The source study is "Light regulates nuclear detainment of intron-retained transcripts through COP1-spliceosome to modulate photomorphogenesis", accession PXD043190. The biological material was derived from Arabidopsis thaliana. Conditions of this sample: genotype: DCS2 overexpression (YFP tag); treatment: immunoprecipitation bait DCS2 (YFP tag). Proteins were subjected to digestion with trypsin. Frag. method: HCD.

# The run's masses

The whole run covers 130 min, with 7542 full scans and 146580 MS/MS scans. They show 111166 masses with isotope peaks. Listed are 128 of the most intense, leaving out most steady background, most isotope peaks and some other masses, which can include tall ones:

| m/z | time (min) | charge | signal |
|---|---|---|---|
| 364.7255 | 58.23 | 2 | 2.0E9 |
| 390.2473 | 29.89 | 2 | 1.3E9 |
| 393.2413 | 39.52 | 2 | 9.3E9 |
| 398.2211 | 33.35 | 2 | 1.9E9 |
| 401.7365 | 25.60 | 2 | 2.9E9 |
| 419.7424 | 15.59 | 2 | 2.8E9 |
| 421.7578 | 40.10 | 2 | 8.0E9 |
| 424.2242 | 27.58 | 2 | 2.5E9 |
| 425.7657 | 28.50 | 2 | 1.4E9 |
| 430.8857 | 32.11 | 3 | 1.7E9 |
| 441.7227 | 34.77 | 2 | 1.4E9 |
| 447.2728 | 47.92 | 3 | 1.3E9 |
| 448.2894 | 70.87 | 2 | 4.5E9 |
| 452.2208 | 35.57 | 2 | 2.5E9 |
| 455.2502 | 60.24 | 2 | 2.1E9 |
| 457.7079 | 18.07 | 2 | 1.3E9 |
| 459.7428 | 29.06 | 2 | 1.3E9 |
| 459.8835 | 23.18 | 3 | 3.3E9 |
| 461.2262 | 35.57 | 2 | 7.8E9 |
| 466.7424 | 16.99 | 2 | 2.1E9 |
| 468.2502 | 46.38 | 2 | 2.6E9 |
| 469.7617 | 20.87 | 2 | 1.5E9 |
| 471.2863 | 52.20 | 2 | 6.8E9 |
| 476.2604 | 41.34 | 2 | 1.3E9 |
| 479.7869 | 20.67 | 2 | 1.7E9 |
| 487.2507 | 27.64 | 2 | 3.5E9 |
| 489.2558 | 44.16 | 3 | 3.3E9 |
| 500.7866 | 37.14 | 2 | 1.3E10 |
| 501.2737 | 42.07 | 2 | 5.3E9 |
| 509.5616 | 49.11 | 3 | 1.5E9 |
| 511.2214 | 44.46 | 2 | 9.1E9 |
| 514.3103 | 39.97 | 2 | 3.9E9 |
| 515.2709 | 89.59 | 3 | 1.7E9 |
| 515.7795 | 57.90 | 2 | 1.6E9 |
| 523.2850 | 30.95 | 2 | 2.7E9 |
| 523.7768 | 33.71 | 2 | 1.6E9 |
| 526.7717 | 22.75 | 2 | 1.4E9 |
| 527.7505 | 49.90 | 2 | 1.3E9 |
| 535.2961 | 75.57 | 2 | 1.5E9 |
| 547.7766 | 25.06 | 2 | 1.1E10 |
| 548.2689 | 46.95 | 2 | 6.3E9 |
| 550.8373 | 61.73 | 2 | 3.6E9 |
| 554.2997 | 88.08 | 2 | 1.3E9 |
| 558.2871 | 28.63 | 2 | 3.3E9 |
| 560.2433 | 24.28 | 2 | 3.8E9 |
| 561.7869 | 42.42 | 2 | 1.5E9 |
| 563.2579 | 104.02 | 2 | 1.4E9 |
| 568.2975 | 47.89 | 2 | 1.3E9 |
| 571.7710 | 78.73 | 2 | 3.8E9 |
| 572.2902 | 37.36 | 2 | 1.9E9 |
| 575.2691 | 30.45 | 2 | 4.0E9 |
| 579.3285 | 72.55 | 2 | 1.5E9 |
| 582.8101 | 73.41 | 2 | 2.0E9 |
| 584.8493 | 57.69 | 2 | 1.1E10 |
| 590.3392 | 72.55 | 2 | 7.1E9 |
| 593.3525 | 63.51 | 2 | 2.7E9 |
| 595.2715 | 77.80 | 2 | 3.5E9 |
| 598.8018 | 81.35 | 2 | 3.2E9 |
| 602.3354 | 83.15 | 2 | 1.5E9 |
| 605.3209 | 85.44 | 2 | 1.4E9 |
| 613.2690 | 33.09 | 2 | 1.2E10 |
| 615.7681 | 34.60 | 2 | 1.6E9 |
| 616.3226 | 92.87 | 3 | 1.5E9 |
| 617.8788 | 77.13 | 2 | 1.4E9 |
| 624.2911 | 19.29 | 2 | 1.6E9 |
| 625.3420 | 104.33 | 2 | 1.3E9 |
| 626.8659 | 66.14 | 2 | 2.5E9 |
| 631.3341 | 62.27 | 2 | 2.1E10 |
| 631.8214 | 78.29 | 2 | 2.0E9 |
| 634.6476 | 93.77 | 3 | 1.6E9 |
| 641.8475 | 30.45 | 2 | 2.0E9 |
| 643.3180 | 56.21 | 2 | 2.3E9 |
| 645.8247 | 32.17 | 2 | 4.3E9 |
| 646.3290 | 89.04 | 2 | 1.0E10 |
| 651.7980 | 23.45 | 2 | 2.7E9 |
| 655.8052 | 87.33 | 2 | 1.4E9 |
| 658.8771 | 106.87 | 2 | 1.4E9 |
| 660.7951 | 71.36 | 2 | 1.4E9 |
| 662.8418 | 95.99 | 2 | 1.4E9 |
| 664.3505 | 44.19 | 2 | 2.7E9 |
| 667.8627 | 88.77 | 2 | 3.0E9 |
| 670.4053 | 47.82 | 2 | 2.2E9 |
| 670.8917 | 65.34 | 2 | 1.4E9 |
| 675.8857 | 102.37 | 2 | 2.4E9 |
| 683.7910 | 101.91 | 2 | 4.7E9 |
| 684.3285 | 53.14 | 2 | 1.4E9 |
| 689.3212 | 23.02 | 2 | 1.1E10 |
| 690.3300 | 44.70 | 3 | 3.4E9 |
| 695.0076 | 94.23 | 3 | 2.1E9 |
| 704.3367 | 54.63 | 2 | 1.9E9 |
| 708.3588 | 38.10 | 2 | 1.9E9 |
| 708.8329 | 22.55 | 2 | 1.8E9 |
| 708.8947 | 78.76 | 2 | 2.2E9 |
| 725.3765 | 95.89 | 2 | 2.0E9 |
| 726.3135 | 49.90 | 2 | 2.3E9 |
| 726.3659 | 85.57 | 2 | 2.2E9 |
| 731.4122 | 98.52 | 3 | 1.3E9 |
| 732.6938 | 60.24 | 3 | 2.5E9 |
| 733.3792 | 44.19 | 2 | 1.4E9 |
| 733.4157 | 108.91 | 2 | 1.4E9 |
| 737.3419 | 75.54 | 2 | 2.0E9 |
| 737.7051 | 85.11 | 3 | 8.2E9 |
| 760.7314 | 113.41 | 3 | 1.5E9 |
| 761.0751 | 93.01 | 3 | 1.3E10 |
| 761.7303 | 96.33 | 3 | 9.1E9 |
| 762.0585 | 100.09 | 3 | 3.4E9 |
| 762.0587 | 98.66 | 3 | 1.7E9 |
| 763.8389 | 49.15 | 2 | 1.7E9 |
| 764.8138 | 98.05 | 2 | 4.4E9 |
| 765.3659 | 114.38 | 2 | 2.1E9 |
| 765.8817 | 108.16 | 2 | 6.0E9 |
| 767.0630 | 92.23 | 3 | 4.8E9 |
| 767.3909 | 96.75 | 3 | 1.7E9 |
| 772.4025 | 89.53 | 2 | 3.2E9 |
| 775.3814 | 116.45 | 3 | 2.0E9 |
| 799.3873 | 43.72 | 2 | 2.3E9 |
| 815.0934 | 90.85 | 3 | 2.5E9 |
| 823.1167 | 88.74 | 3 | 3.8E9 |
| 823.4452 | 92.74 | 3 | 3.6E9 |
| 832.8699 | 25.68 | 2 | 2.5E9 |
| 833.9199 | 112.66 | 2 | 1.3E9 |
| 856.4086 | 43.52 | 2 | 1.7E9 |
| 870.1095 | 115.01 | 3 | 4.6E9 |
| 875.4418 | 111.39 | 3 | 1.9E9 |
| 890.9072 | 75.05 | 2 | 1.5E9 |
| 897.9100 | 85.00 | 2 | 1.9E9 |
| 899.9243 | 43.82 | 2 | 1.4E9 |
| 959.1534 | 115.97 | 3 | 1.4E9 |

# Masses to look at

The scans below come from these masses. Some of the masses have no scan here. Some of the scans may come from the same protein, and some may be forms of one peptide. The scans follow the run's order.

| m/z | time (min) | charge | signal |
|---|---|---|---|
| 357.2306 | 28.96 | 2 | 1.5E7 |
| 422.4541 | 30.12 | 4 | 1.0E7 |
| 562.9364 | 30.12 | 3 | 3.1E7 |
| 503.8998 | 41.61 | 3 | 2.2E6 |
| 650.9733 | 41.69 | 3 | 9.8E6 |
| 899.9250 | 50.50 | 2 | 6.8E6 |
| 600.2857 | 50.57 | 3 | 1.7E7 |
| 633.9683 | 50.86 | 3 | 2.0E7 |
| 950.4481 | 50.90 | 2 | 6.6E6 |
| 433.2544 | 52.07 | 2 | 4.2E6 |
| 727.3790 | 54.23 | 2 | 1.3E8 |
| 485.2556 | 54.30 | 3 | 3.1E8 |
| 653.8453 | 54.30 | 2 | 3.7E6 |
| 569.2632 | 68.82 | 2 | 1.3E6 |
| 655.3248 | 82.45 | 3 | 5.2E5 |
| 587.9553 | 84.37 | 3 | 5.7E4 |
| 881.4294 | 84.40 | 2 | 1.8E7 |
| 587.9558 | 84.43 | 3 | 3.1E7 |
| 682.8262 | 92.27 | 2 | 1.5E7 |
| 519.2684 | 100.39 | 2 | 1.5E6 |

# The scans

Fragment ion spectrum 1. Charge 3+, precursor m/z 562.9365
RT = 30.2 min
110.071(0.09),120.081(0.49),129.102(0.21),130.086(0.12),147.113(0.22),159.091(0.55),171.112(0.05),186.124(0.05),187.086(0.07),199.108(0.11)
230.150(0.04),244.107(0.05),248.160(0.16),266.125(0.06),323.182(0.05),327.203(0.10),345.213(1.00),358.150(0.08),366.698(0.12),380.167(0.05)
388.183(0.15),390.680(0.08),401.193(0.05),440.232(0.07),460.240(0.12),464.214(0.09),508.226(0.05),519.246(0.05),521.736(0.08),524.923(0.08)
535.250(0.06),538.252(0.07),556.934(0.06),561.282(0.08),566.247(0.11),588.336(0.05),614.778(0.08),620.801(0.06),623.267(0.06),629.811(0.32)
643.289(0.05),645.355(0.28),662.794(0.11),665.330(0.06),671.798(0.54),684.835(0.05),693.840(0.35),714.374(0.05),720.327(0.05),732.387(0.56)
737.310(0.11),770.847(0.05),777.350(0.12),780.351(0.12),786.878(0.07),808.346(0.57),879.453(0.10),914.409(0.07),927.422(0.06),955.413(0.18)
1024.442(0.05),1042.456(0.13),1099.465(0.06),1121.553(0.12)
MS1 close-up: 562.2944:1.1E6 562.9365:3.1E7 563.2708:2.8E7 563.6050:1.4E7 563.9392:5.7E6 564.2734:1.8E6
Candidate peptides:
1. GGWGAHGGGAFSGKDPTK (99%)
From: S-adenosylmethionine synthase 3 (METK3, Q9SJL8) (or a close relative)
Assignments: immonium H 110.071, immonium F 120.081, y_1-H2O 129.102, y_1-NH3 130.086, y_1 147.113, immonium W 159.091, int. PT-CO 171.112, int. GK 186.124, int. PT 199.108, y_2-H2O 230.150, int. GW 244.107, y_2 248.160, int. GAH 266.125, y_6++ 323.182, y_3-H2O 327.203, y_3 345.213, b_4 358.150, y_7++ 366.698, int. SGKD 388.183, y_8++ 440.232, y_4 460.240, y_16+++ 524.923, a_6 538.252, parent-H2O+++ 556.934, y_12++ 561.282, b_6 566.247, y_5 588.336, y_13-H2O++ 620.801, b_7 623.267, y_13++ 629.811, y_6 645.355, b_15-H2O++ 662.794, y_14++ 665.330, b_15++ 671.798, y_15-H2O++ 684.835, y_15++ 693.840, y_7-H2O 714.374, b_16++ 720.327, y_7 732.387, b_9 737.310, b_17++ 770.847, a_10 780.351, y_16++ 786.878, b_10 808.346, y_8 879.453, a_11 927.422, b_11 955.413, b_12-H2O 1024.442, b_12 1042.456, b_13 1099.465, y_12 1121.553

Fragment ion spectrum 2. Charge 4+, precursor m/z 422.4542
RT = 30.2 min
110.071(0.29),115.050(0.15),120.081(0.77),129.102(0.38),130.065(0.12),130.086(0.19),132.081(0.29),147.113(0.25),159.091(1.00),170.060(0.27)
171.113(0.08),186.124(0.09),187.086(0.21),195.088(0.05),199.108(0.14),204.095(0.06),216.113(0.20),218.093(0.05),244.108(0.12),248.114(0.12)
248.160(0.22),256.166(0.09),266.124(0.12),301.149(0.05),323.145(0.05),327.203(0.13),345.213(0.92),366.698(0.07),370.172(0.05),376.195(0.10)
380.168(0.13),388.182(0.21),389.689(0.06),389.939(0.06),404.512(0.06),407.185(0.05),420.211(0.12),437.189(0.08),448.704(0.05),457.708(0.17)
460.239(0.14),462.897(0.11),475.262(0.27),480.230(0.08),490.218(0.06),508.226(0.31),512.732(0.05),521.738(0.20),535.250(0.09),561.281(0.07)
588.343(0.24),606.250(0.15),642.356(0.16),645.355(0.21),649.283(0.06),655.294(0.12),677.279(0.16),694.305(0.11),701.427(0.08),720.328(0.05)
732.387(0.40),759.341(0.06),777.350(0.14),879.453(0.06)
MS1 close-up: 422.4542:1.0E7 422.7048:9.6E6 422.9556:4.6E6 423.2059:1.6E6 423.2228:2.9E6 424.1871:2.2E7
Same neutral mass as scan 1, at another charge and at about the same time. Recurring here: that scan's y_2, y_3, y_4, y_6, y_7, y_7++, y_8 and y_12++.
Candidate peptides:
1. GGWGAHGGGAFSGKDPTK (99%)
From: S-adenosylmethionine synthase 3 (METK3, Q9SJL8) (or a close relative)
Assignments: immonium H 110.071, b_2 115.050, immonium F 120.081, y_1-H2O 129.102, y_1-NH3 130.086, y_1 147.113, immonium W 159.091, int. PT-CO 171.113, int. GK 186.124, int. HG 195.088, int. PT 199.108, int. GW-CO 216.113, int. GW 244.108, y_2 248.160, int. GAH 266.124, int. GKD 301.149, int. GAHG 323.145, y_3-H2O 327.203, y_3 345.213, y_7++ 366.698, int. SGKD 388.182, y_13+++ 420.211, y_4 460.239, y_15+++ 462.897, y_12++ 561.281, y_6 645.355, b_16++ 720.328, y_7 732.387, y_8 879.453

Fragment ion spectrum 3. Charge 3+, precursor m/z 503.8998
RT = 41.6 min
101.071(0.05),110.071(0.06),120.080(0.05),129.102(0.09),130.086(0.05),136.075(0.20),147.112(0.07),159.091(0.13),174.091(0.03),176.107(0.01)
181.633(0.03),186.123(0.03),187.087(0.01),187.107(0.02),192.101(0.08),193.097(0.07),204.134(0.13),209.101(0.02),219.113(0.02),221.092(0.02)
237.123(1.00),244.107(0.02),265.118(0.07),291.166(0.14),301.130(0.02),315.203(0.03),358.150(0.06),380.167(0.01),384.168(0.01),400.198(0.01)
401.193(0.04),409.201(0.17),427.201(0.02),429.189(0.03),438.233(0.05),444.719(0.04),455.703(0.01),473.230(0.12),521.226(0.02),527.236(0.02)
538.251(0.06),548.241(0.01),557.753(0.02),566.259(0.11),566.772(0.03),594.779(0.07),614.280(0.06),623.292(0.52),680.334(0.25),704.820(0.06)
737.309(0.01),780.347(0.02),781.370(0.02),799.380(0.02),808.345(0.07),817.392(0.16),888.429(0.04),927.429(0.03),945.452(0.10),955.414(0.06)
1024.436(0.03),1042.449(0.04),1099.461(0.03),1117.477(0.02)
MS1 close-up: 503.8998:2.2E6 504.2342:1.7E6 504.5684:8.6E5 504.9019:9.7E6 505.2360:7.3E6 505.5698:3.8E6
Candidate peptides:
1. TYGGWGAHGGGAFSGK (99%)
From: S-adenosylmethionine synthase 3 (METK3, Q9SJL8) (or a close relative)
Assignments: immonium H 110.071, immonium F 120.080, y_1-H2O 129.102, y_1-NH3 130.086, immonium Y 136.075, y_1 147.112, immonium W 159.091, y_2-H2O 186.123, y_2-NH3 187.107, int. YG-CO 193.097, y_2 204.134, int. AH 209.101, int. AF 219.113, int. YG 221.092, a_2 237.123, int. GW 244.107, b_2 265.118, y_3 291.166, int. GGW 301.130, int. GGWG 358.150, y_9-H2O++ 400.198, y_9++ 409.201, y_4 438.233, y_10++ 444.719, y_11++ 473.230, y_12-NH3++ 557.753, y_13++ 594.779, y_14-H2O++ 614.280, y_14++ 623.292, y_8 680.334, y_15++ 704.820, y_9-H2O 799.380, y_9 817.392, y_10 888.429, y_11 945.452

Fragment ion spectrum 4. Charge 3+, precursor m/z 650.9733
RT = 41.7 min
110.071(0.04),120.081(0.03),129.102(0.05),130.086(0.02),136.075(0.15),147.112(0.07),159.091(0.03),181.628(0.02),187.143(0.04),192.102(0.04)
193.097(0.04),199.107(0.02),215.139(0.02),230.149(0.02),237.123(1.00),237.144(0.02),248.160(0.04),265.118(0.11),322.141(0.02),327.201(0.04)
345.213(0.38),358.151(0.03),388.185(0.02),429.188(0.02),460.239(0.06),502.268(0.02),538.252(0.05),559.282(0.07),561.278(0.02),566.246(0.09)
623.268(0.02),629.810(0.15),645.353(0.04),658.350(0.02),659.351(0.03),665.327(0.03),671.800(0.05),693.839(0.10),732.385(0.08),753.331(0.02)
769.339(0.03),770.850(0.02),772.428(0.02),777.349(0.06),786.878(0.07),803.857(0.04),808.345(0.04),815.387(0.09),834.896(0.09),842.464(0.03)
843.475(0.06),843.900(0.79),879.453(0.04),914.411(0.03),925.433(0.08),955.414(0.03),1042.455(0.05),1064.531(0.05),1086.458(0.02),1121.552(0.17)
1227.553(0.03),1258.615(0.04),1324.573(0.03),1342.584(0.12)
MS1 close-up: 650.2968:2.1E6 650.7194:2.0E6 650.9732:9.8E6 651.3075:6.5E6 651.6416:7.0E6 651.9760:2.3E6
Compared with scan 2, the neutral mass is about 264.11 Da heavier. The peaks in common include scan 2's y_1, y_2, y_3, y_4, y_6, y_7, y_8 and y_12++.
Candidate peptides:
1. TYGGWGAHGGGAFSGKDPTK (99%)
From: S-adenosylmethionine synthase 3 (METK3, Q9SJL8) (or a close relative)
Assignments: immonium H 110.071, immonium F 120.081, y_1-H2O 129.102, y_1-NH3 130.086, immonium Y 136.075, y_1 147.112, immonium W 159.091, int. PT 199.107, y_2-H2O 230.149, a_2 237.123, y_2 248.160, b_2 265.118, b_3 322.141, y_3-H2O 327.201, y_3 345.213, int. GGWG 358.151, int. SGKD 388.185, y_4 460.239, y_12++ 561.278, y_13++ 629.810, y_6 645.353, y_14++ 665.327, y_15++ 693.839, y_7 732.385, y_16++ 786.878, b_17++ 803.857, y_17++ 815.387, y_18-H2O++ 834.896, y_18++ 843.900, y_8 879.453, y_19++ 925.433, y_11 1064.531, y_12 1121.552, y_13 1258.615

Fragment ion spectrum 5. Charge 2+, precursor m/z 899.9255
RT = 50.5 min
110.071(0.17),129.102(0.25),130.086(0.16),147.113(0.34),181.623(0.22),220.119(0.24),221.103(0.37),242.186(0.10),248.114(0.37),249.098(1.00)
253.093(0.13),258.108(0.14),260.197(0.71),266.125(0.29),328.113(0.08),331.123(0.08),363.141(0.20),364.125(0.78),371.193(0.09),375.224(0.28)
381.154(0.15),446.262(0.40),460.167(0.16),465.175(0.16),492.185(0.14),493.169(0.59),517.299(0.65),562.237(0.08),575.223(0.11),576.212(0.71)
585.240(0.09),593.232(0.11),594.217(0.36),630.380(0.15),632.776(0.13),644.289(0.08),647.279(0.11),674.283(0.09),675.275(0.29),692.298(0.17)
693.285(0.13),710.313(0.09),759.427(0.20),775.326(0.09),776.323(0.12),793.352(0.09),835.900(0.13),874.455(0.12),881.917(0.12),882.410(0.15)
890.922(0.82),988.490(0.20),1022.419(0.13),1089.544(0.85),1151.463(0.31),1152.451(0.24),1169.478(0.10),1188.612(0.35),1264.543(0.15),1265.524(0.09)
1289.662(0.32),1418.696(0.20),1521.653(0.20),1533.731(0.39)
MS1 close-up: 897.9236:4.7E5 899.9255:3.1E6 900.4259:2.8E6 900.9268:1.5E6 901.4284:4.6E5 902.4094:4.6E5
Candidate peptides:
1. QHDETVTNDEIAADLK (99%)
From: S-adenosylmethionine synthase 3 (METK3, Q9SJL8) (or a close relative)
Assignments: immonium H 110.071, y_1-H2O 129.102, y_1-NH3 130.086, y_1 147.113, y_2-H2O 242.186, b_2-H2O 248.114, b_2-NH3 249.098, int. HD 253.093, int. AAD 258.108, y_2 260.197, b_2 266.125, int. TND 331.123, b_3-H2O 363.141, b_3-NH3 364.125, int. IAAD 371.193, y_3 375.224, b_3 381.154, y_4 446.262, int. TNDE 460.167, b_4-H2O 492.185, b_4-NH3 493.169, y_5 517.299, b_10++ 585.240, b_5-H2O 593.232, b_5-NH3 594.217, y_6 630.380, b_11-H2O++ 632.776, b_6-H2O 692.298, b_6-NH3 693.285, b_6 710.313, y_7 759.427, b_7-H2O 793.352, y_15++ 835.900, y_8 874.455, parent-H2O++ 890.922, y_9 988.490, b_9-H2O 1022.419, y_10 1089.544, b_10-H2O 1151.463, b_10-NH3 1152.451, b_10 1169.478, y_11 1188.612, b_11-H2O 1264.543, b_11-NH3 1265.524, y_12 1289.662, y_13 1418.696, b_14-H2O 1521.653, y_14 1533.731

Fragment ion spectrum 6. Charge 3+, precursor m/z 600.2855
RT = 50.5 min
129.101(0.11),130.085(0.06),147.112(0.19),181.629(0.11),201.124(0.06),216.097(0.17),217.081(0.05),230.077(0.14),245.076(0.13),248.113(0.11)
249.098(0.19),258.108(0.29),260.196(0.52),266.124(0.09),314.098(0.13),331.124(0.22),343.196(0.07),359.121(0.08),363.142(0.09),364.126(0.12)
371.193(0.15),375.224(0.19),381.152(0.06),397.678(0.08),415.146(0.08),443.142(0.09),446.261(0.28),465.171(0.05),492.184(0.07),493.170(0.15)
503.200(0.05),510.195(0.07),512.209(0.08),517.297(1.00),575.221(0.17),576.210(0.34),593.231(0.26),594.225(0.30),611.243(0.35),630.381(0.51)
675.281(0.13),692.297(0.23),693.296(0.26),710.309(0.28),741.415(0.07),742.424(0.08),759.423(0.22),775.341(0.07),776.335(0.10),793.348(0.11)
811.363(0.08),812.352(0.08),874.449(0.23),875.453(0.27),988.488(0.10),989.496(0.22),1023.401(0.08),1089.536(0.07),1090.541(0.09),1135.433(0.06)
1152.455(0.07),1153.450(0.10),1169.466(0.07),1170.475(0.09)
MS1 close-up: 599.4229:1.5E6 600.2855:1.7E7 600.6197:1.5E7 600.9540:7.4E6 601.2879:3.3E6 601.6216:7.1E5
The same neutral mass as scan 5, in a different charge state and at about the same time. Recurring here: that scan's y_3, y_4, y_5, y_6, y_7, y_8, y_9 and y_10.
Candidate peptides:
1. QHDETVTNDEIAADLK (99%)
From: S-adenosylmethionine synthase 3 (METK3, Q9SJL8) (or a close relative)
Assignments: y_1-H2O 129.101, y_1-NH3 130.085, y_1 147.112, int. TV 201.124, int. TN 216.097, int. DE-CO 217.081, int. ND 230.077, int. DE 245.076, b_2-H2O 248.113, b_2-NH3 249.098, int. AAD 258.108, y_2 260.196, b_2 266.124, int. TND 331.124, int. NDE 359.121, b_3-H2O 363.142, b_3-NH3 364.126, int. IAAD 371.193, y_3 375.224, b_3 381.152, y_4 446.261, b_4-H2O 492.184, b_4-NH3 493.170, b_4 510.195, b_9-NH3++ 512.209, y_5 517.297, b_5-H2O 593.231, b_5 611.243, y_6 630.381, b_6-H2O 692.297, b_6 710.309, y_7-H2O 741.415, y_7 759.423, b_7-H2O 793.348, b_7 811.363, y_8 874.449, y_9 988.488, b_9-NH3 1023.401, y_10 1089.536, y_10 iso1 1090.541, b_10-NH3 1152.455, b_10-NH3 iso1 1153.450, b_10 1169.466, b_10 iso1 1170.475

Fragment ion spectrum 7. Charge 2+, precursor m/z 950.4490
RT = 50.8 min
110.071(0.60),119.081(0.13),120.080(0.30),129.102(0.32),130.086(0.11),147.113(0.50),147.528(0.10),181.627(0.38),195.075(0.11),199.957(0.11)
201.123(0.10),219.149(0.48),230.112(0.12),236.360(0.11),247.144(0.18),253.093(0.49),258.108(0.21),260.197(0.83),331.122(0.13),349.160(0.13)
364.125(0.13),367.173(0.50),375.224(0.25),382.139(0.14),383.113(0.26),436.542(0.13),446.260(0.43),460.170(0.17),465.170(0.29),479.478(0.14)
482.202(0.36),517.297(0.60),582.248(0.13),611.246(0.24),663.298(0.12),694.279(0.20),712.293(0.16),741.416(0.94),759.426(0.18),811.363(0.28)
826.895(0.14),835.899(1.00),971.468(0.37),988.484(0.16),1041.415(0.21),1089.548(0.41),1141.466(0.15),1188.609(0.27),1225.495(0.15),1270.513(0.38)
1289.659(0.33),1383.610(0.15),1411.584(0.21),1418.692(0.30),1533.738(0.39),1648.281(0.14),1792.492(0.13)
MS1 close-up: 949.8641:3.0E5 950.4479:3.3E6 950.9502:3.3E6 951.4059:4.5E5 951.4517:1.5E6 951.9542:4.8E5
Against scan 5, this peptide measures about 101.05 Da heavier. The peaks in common include scan 5's y_7, y_9, y_10, y_11, y_12, y_13, y_14 and y_15++. Moved by the same mass: scan 5's b_2 to 367.173 (b_3 here), b_3 to 482.202 (b_4 here), b_6 to 811.363 (b_7 here), b_10 to 1270.513 (b_11 here).
Candidate peptides:
1. TQHDETVTNDEIAADLK (99%)
From: S-adenosylmethionine synthase 3 (METK3, Q9SJL8) (or a close relative)
Assignments: immonium H 110.071, y_1-H2O 129.102, y_1-NH3 130.086, y_1 147.113, int. TV 201.123, b_2 230.112, int. HD 253.093, int. AAD 258.108, y_2 260.197, b_3-H2O 349.160, b_3 367.173, y_3 375.224, y_4 446.260, int. TNDE 460.170, b_4-NH3 465.170, b_4 482.202, y_5 517.297, b_5 611.246, b_6-H2O 694.279, b_6 712.293, y_7-H2O 741.416, y_7 759.426, b_7 811.363, y_15-H2O++ 826.895, y_15++ 835.899, y_9-NH3 971.468, y_9 988.484, y_10 1089.548, b_10 1141.466, y_11 1188.609, b_11 1270.513, y_12 1289.659, b_12 1383.610, y_13 1418.692, y_14 1533.738

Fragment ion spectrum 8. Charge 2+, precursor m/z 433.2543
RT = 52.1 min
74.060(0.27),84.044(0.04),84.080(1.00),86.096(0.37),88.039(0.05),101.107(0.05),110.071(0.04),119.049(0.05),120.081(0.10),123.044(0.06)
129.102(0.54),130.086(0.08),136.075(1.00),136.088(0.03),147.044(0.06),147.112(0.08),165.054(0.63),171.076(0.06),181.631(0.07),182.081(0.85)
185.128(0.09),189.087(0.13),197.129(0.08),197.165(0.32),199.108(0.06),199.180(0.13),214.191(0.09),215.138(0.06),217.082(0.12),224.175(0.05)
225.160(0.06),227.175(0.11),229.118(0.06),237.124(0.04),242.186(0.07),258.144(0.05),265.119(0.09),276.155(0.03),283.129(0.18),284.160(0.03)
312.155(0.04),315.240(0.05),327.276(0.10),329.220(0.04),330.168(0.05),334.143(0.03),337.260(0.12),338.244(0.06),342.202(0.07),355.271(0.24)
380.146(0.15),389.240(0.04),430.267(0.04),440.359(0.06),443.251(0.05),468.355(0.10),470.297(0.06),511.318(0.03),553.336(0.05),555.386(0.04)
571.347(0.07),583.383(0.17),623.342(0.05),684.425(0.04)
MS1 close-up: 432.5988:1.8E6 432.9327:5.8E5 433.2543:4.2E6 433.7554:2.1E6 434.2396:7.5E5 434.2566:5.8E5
Candidate peptides:
1. KIIIDTY (98%)
From: S-adenosylmethionine synthase 3 (METK3, Q9SJL8) (or a close relative)
Assignments: immonium T 74.060, immonium K-NH3 84.080, immonium L/I 86.096, immonium D 88.039, a_1 101.107, immonium Y 136.075, y_1 182.081, int. DT-CO 189.087, int. II-CO 199.180, a_2 214.191, int. DT 217.082, b_2-H2O 224.175, b_2-NH3 225.160, int. II 227.175, int. ID 229.118, b_2 242.186, y_2-H2O 265.119, y_2 283.129, int. IDT-H2O 312.155, a_3 327.276, int. IDT 330.168, b_3-H2O 337.260, b_3-NH3 338.244, int. IID 342.202, b_3 355.271, y_3-H2O 380.146, a_4 440.359, int. IIDT 443.251, b_4 468.355, a_5 555.386, b_5 583.383, b_6 684.425

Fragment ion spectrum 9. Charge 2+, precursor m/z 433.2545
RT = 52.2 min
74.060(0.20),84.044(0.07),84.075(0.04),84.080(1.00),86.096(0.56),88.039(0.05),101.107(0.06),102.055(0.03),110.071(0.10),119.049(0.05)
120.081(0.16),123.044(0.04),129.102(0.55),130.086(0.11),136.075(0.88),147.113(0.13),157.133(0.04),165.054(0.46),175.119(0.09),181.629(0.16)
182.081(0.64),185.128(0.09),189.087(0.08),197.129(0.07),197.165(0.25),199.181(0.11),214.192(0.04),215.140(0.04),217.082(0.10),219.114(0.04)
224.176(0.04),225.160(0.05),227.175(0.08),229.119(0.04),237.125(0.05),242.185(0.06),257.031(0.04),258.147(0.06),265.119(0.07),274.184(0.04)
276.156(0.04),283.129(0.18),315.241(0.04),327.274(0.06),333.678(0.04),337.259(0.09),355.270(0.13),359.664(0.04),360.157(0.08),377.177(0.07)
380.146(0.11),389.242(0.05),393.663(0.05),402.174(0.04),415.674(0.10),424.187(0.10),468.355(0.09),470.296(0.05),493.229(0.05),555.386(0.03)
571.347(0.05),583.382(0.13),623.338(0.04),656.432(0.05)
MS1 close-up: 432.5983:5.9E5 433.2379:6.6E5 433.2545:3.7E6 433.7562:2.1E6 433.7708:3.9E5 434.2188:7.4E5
The same precursor as scan 8 and at about the same time. Shared peaks include that scan's b_2, b_3, b_4, b_5, y_1 and y_2.
Candidate peptides:
1. KIIIDTY (98%)
From: S-adenosylmethionine synthase 3 (METK3, Q9SJL8) (or a close relative)
Assignments: immonium T 74.060, immonium K-NH3 84.080, immonium L/I 86.096, immonium D 88.039, a_1 101.107, immonium Y 136.075, y_1 182.081, a_2 214.192, b_2-H2O 224.176, b_2-NH3 225.160, b_2 242.185, y_2-H2O 265.119, y_2 283.129, a_3 327.274, b_3-H2O 337.259, b_3 355.270, y_3-H2O 380.146, b_4 468.355, y_4-H2O 493.229, a_5 555.386, b_5 583.382

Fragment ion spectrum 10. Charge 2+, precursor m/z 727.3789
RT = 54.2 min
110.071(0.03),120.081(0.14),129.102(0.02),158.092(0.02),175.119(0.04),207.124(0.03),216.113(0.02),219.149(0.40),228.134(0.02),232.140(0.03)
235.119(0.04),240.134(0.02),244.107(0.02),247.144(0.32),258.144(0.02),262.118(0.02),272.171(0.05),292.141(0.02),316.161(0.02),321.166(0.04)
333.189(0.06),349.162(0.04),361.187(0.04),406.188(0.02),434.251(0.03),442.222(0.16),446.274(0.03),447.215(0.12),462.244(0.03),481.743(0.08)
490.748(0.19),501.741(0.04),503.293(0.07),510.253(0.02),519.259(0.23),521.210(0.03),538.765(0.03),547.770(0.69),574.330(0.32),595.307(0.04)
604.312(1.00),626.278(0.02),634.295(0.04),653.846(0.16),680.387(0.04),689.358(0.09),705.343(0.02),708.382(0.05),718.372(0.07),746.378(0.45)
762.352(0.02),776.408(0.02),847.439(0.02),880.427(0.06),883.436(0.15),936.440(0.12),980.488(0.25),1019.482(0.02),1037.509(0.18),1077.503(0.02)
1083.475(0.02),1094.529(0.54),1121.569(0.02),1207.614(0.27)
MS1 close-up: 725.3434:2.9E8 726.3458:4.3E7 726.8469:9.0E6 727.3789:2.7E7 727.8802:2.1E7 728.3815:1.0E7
Candidate peptides:
1. FVIGGPHGDAGLTGR (99%)
From: S-adenosylmethionine synthase 3 (METK3, Q9SJL8) (or a close relative)
Assignments: immonium H 110.071, immonium F 120.081, y_1-NH3 158.092, y_1 175.119, int. PH-CO 207.124, a_2 219.149, int. IGG 228.134, y_2 232.140, int. PH 235.119, b_2 247.144, int. GPH 292.141, y_3-NH3 316.161, y_3 333.189, int. GGPH 349.162, y_9++ 442.222, y_4 446.274, y_10-H2O++ 481.743, y_10++ 490.748, y_5 503.293, y_11-H2O++ 510.253, y_11++ 519.259, y_12-H2O++ 538.765, y_12++ 547.770, y_6 574.330, y_13-H2O++ 595.307, y_13++ 604.312, y_14++ 653.846, a_7 680.387, y_7 689.358, b_7 708.382, parent-H2O++ 718.372, y_8 746.378, b_9 880.427, y_9 883.436, y_10 980.488, y_11 1037.509, y_12-NH3 1077.503, y_12 1094.529, b_12 1121.569, y_13 1207.614
Probable second peptide in the scan: GVTLM(ox)PNVGYGSDK [z=2] - b_3 258.144, y_6 626.278, y_9 936.440, y_10 1083.475

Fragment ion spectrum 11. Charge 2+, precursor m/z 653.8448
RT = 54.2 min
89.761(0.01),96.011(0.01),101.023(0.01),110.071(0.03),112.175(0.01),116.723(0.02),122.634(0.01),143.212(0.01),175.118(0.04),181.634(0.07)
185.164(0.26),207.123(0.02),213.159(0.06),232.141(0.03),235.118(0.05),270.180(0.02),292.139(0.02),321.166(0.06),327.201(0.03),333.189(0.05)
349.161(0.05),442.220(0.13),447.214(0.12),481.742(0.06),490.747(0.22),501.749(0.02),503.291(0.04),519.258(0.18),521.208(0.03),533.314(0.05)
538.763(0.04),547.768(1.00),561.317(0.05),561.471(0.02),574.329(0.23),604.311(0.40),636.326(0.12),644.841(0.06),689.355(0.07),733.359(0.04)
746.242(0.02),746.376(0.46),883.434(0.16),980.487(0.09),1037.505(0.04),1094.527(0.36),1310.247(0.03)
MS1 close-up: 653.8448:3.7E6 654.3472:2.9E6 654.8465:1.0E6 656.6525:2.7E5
Relative to scan 10, the neutral mass is about 147.07 Da lighter. Recurring here: scan 10's y_9++, y_10, y_10++, y_11, y_11++, y_12, y_12++ and y_13++. Moved by the same mass: that scan's b_7 to 561.317 (b_6 here), b_9 to 733.359 (b_8 here).
Candidate peptides:
1. VIGGPHGDAGLTGR (99%)
From: S-adenosylmethionine synthase 3 (METK3, Q9SJL8) (or a close relative)
Assignments: immonium H 110.071, y_1 175.118, a_2 185.164, int. PH-CO 207.123, b_2 213.159, y_2 232.141, int. PH 235.118, b_3 270.180, int. GPH 292.139, b_4 327.201, y_3 333.189, int. GGPH 349.161, y_9++ 442.220, y_10-H2O++ 481.742, y_10++ 490.747, y_5 503.291, y_11++ 519.258, a_6 533.314, y_12-H2O++ 538.763, y_12++ 547.768, b_6 561.317, y_6 574.329, y_13++ 604.311, parent-H2O++ 644.841, y_7 689.355, b_8 733.359, y_8 746.376, y_9 883.434, y_10 980.487, y_11 1037.505, y_12 1094.527

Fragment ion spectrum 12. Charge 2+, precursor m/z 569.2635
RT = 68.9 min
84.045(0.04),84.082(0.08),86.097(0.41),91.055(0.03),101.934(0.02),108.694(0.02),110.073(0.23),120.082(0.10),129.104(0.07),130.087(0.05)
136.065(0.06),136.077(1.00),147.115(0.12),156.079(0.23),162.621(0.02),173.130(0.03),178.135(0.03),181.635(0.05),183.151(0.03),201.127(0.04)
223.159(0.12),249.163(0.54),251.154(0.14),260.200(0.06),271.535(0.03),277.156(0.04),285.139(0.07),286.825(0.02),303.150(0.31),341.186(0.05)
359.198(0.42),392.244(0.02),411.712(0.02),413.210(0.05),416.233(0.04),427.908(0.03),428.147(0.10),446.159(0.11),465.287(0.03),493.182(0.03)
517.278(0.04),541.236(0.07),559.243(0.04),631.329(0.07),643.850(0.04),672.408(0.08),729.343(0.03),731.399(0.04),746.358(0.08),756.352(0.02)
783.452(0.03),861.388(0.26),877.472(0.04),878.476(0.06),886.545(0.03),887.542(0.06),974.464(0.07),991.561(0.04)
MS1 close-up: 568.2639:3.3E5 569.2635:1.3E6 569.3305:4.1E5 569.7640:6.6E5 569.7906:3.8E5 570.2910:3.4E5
Candidate peptides:
1. YLDDNTIFH (99%)
From: S-adenosylmethionine synthase 3 (METK3, Q9SJL8)
Assignments: immonium L/I 86.097, immonium H 110.073, immonium F 120.082, immonium Y 136.077, y_1 156.079, a_2 249.163, b_2 277.156, y_2-H2O 285.139, y_2 303.150, y_3 416.233, int. DDNT 446.159, y_4 517.278, y_5 631.329, y_6-NH3 729.343, y_6 746.358, y_7 861.388, y_8 974.464

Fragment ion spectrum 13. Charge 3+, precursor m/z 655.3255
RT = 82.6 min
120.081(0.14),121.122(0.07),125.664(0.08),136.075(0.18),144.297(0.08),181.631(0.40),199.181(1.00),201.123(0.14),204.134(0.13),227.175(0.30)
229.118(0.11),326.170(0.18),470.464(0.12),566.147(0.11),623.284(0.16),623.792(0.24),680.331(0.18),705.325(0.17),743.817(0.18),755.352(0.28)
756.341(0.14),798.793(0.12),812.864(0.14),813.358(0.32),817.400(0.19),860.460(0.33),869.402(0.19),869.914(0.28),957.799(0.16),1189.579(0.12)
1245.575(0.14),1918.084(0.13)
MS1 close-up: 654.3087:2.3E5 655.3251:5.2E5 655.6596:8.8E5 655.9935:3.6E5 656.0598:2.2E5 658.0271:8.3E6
Against scan 3, the neutral mass is about 454.28 Da heavier. Shared peaks include scan 3's y_2, y_8, y_9 and y_14++.
Candidate peptides:
1. IIIDTYGGWGAHGGGAFSGK (90%)
From: S-adenosylmethionine synthase 3 (METK3, Q9SJL8) (or a close relative)
Assignments: immonium F 120.081, immonium Y 136.075, a_2 199.181, int. ID-CO 201.123, y_2 204.134, b_2 227.175, int. ID 229.118, y_14++ 623.284, y_8 680.331, y_16++ 755.352, y_17++ 812.864, y_9 817.400, y_18++ 869.402, y_14 1245.575

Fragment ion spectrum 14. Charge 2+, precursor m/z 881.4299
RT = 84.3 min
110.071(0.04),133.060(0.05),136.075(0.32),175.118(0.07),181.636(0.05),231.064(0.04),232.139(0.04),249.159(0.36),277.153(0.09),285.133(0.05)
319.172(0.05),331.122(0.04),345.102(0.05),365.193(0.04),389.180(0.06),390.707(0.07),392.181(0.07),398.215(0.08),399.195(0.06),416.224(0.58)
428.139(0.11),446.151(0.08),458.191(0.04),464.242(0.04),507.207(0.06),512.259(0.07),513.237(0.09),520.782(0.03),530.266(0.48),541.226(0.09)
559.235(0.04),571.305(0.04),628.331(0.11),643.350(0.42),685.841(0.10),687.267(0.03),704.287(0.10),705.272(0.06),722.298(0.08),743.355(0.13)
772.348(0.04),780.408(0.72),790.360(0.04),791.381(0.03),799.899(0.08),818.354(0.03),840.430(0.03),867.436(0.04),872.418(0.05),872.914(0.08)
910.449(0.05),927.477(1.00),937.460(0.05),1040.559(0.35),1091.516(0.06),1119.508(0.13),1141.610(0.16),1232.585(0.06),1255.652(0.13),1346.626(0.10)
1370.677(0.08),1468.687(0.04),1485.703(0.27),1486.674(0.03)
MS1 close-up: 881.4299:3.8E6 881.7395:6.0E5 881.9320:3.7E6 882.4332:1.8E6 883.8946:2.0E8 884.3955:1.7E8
Against scan 12, this peptide measures about 624.33 Da heavier. Recurring here: that scan's b_2. Shifted by that mass: that scan's y_1 to 780.408 (y_7 here), y_2 to 927.477 (y_8 here), y_3 to 1040.559 (y_9 here), y_4 to 1141.610 (y_10 here), y_5 to 1255.652 (y_11 here).
Candidate peptides:
1. YLDDNTIFHLNPSGR (99%)
From: S-adenosylmethionine synthase 3 (METK3, Q9SJL8)
Assignments: immonium H 110.071, immonium Y 136.075, y_1 175.118, y_2 232.139, a_2 249.159, b_2 277.153, int. FH 285.133, y_3 319.172, int. DNT 331.122, int. DDN 345.102, int. HLN 365.193, y_7++ 390.707, b_3 392.181, y_4-H2O 398.215, y_4-NH3 399.195, y_4 416.224, int. DDNT 446.151, y_8++ 464.242, b_4 507.207, y_5-H2O 512.259, y_5-NH3 513.237, y_9++ 520.782, y_5 530.266, y_10++ 571.305, y_11++ 628.331, y_6 643.350, y_12++ 685.841, b_6-H2O 704.287, b_6-NH3 705.272, b_6 722.298, y_13++ 743.355, y_7 780.408, y_14-NH3++ 791.381, y_14++ 799.899, b_7-NH3 818.354, parent-H2O++ 872.418, parent-NH3++ 872.914, y_8-NH3 910.449, y_8 927.477, y_9 1040.559, a_9 1091.516, b_9 1119.508, y_10 1141.610, b_10 1232.585, y_11 1255.652, b_11 1346.626, y_12 1370.677, y_13-NH3 1468.687, y_13 1485.703

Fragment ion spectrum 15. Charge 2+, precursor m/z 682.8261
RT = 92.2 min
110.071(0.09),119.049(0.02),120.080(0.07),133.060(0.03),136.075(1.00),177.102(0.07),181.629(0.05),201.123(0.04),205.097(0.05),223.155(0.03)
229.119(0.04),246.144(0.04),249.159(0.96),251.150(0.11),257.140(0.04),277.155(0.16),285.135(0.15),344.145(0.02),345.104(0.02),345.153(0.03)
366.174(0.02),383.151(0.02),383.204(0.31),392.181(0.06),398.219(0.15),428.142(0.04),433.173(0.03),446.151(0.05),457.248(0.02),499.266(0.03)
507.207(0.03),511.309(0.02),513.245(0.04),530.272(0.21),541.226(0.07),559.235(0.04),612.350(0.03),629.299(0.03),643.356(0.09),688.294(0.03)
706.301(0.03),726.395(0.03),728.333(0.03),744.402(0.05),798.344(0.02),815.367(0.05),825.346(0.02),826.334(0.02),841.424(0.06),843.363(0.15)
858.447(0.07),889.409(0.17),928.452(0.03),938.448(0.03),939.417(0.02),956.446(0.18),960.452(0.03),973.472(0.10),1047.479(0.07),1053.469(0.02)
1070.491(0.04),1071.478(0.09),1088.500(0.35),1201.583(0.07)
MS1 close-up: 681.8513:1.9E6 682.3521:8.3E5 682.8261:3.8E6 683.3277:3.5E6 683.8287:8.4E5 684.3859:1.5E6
Relative to scan 12, this peptide measures about 227.13 Da heavier. Shared peaks include that scan's b_2. Shifted by that mass: scan 12's y_1 to 383.204 (y_3 here), y_2 to 530.272 (y_4 here), y_3 to 643.356 (y_5 here), y_4 to 744.402 (y_6 here), y_5 to 858.447 (y_7 here).
Candidate peptides:
1. YLDDNTIFHLN (99%)
From: S-adenosylmethionine synthase 3 (METK3, Q9SJL8)
Assignments: immonium H 110.071, immonium F 120.080, y_1 133.060, immonium Y 136.075, int. HL-CO 223.155, y_2-NH3 229.119, y_2 246.144, a_2 249.159, int. HL 251.150, int. FH-CO 257.140, b_2 277.155, int. FH 285.135, int. LDD 344.145, int. DDN 345.104, y_3-NH3 366.174, y_3 383.204, b_3 392.181, int. IFH 398.219, int. DDNT 446.151, int. TIFH 499.266, b_4 507.207, y_4-NH3 513.245, y_4 530.272, y_5 643.356, y_6-H2O 726.395, y_6 744.402, y_7-NH3 841.424, y_7 858.447, y_8-NH3 956.446, y_8 973.472, y_9-H2O 1070.491, y_9-NH3 1071.478, y_9 1088.500, y_10 1201.583

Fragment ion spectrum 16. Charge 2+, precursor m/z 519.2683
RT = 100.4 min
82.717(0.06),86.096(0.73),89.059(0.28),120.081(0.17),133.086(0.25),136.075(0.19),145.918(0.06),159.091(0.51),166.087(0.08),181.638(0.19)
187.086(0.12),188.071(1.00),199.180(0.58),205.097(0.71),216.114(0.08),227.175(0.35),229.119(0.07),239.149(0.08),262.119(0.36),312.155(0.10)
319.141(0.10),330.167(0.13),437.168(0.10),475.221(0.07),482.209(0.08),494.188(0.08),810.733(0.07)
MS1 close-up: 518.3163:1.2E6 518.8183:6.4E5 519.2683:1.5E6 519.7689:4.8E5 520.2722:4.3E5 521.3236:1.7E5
Candidate peptides:
1. IIIDTYGGW (99%)
From: S-adenosylmethionine synthase 3 (METK3, Q9SJL8) (or a close relative)
Assignments: immonium L/I 86.096, immonium Y 136.075, immonium W 159.091, y_1-H2O 187.086, a_2 199.180, y_1 205.097, b_2 227.175, int. ID 229.119, y_2 262.119, int. IDT-H2O 312.155, y_3 319.141, int. IDT 330.167, int. DTYG 437.168

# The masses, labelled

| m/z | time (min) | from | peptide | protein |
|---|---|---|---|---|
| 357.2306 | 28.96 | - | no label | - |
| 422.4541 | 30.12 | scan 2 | GGWGAHGGGAFSGKDPTK | METK3 (or a close relative) |
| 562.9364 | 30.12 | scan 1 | GGWGAHGGGAFSGKDPTK | METK3 (or a close relative) |
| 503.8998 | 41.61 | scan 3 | TYGGWGAHGGGAFSGK | METK3 (or a close relative) |
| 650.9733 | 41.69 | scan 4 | TYGGWGAHGGGAFSGKDPTK | METK3 (or a close relative) |
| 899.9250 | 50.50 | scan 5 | QHDETVTNDEIAADLK | METK3 (or a close relative) |
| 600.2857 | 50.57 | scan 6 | QHDETVTNDEIAADLK | METK3 (or a close relative) |
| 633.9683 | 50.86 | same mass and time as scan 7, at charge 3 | TQHDETVTNDEIAADLK | METK3 (or a close relative) |
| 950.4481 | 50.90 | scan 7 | TQHDETVTNDEIAADLK | METK3 (or a close relative) |
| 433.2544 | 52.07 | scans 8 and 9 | KIIIDTY | METK3 (or a close relative) |
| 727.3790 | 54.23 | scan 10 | FVIGGPHGDAGLTGR | METK3 (or a close relative) |
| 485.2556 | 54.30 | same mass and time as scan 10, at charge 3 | FVIGGPHGDAGLTGR | METK3 (or a close relative) |
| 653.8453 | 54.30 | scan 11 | VIGGPHGDAGLTGR | METK3 (or a close relative) |
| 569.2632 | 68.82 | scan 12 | YLDDNTIFH | METK3 |
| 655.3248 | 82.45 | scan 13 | IIIDTYGGWGAHGGGAFSGK | METK3 (or a close relative) |
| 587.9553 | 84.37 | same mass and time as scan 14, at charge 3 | YLDDNTIFHLNPSGR | METK3 |
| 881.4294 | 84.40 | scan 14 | YLDDNTIFHLNPSGR | METK3 |
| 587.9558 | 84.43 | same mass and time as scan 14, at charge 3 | YLDDNTIFHLNPSGR | METK3 |
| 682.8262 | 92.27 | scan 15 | YLDDNTIFHLN | METK3 |
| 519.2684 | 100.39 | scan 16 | IIIDTYGGW | METK3 (or a close relative) |

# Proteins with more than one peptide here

- Scans 1, 2, 3, 4, 5, 6, 7, 8, 9, 10, 11, 12, 13, 14, 15 and 16: 13 peptides of S-adenosylmethionine synthase 3 (METK3, Q9SJL8). These scans cover residues 195-211 and 223-277 of its 390 residues. 10 of the peptides could also come from a close relative.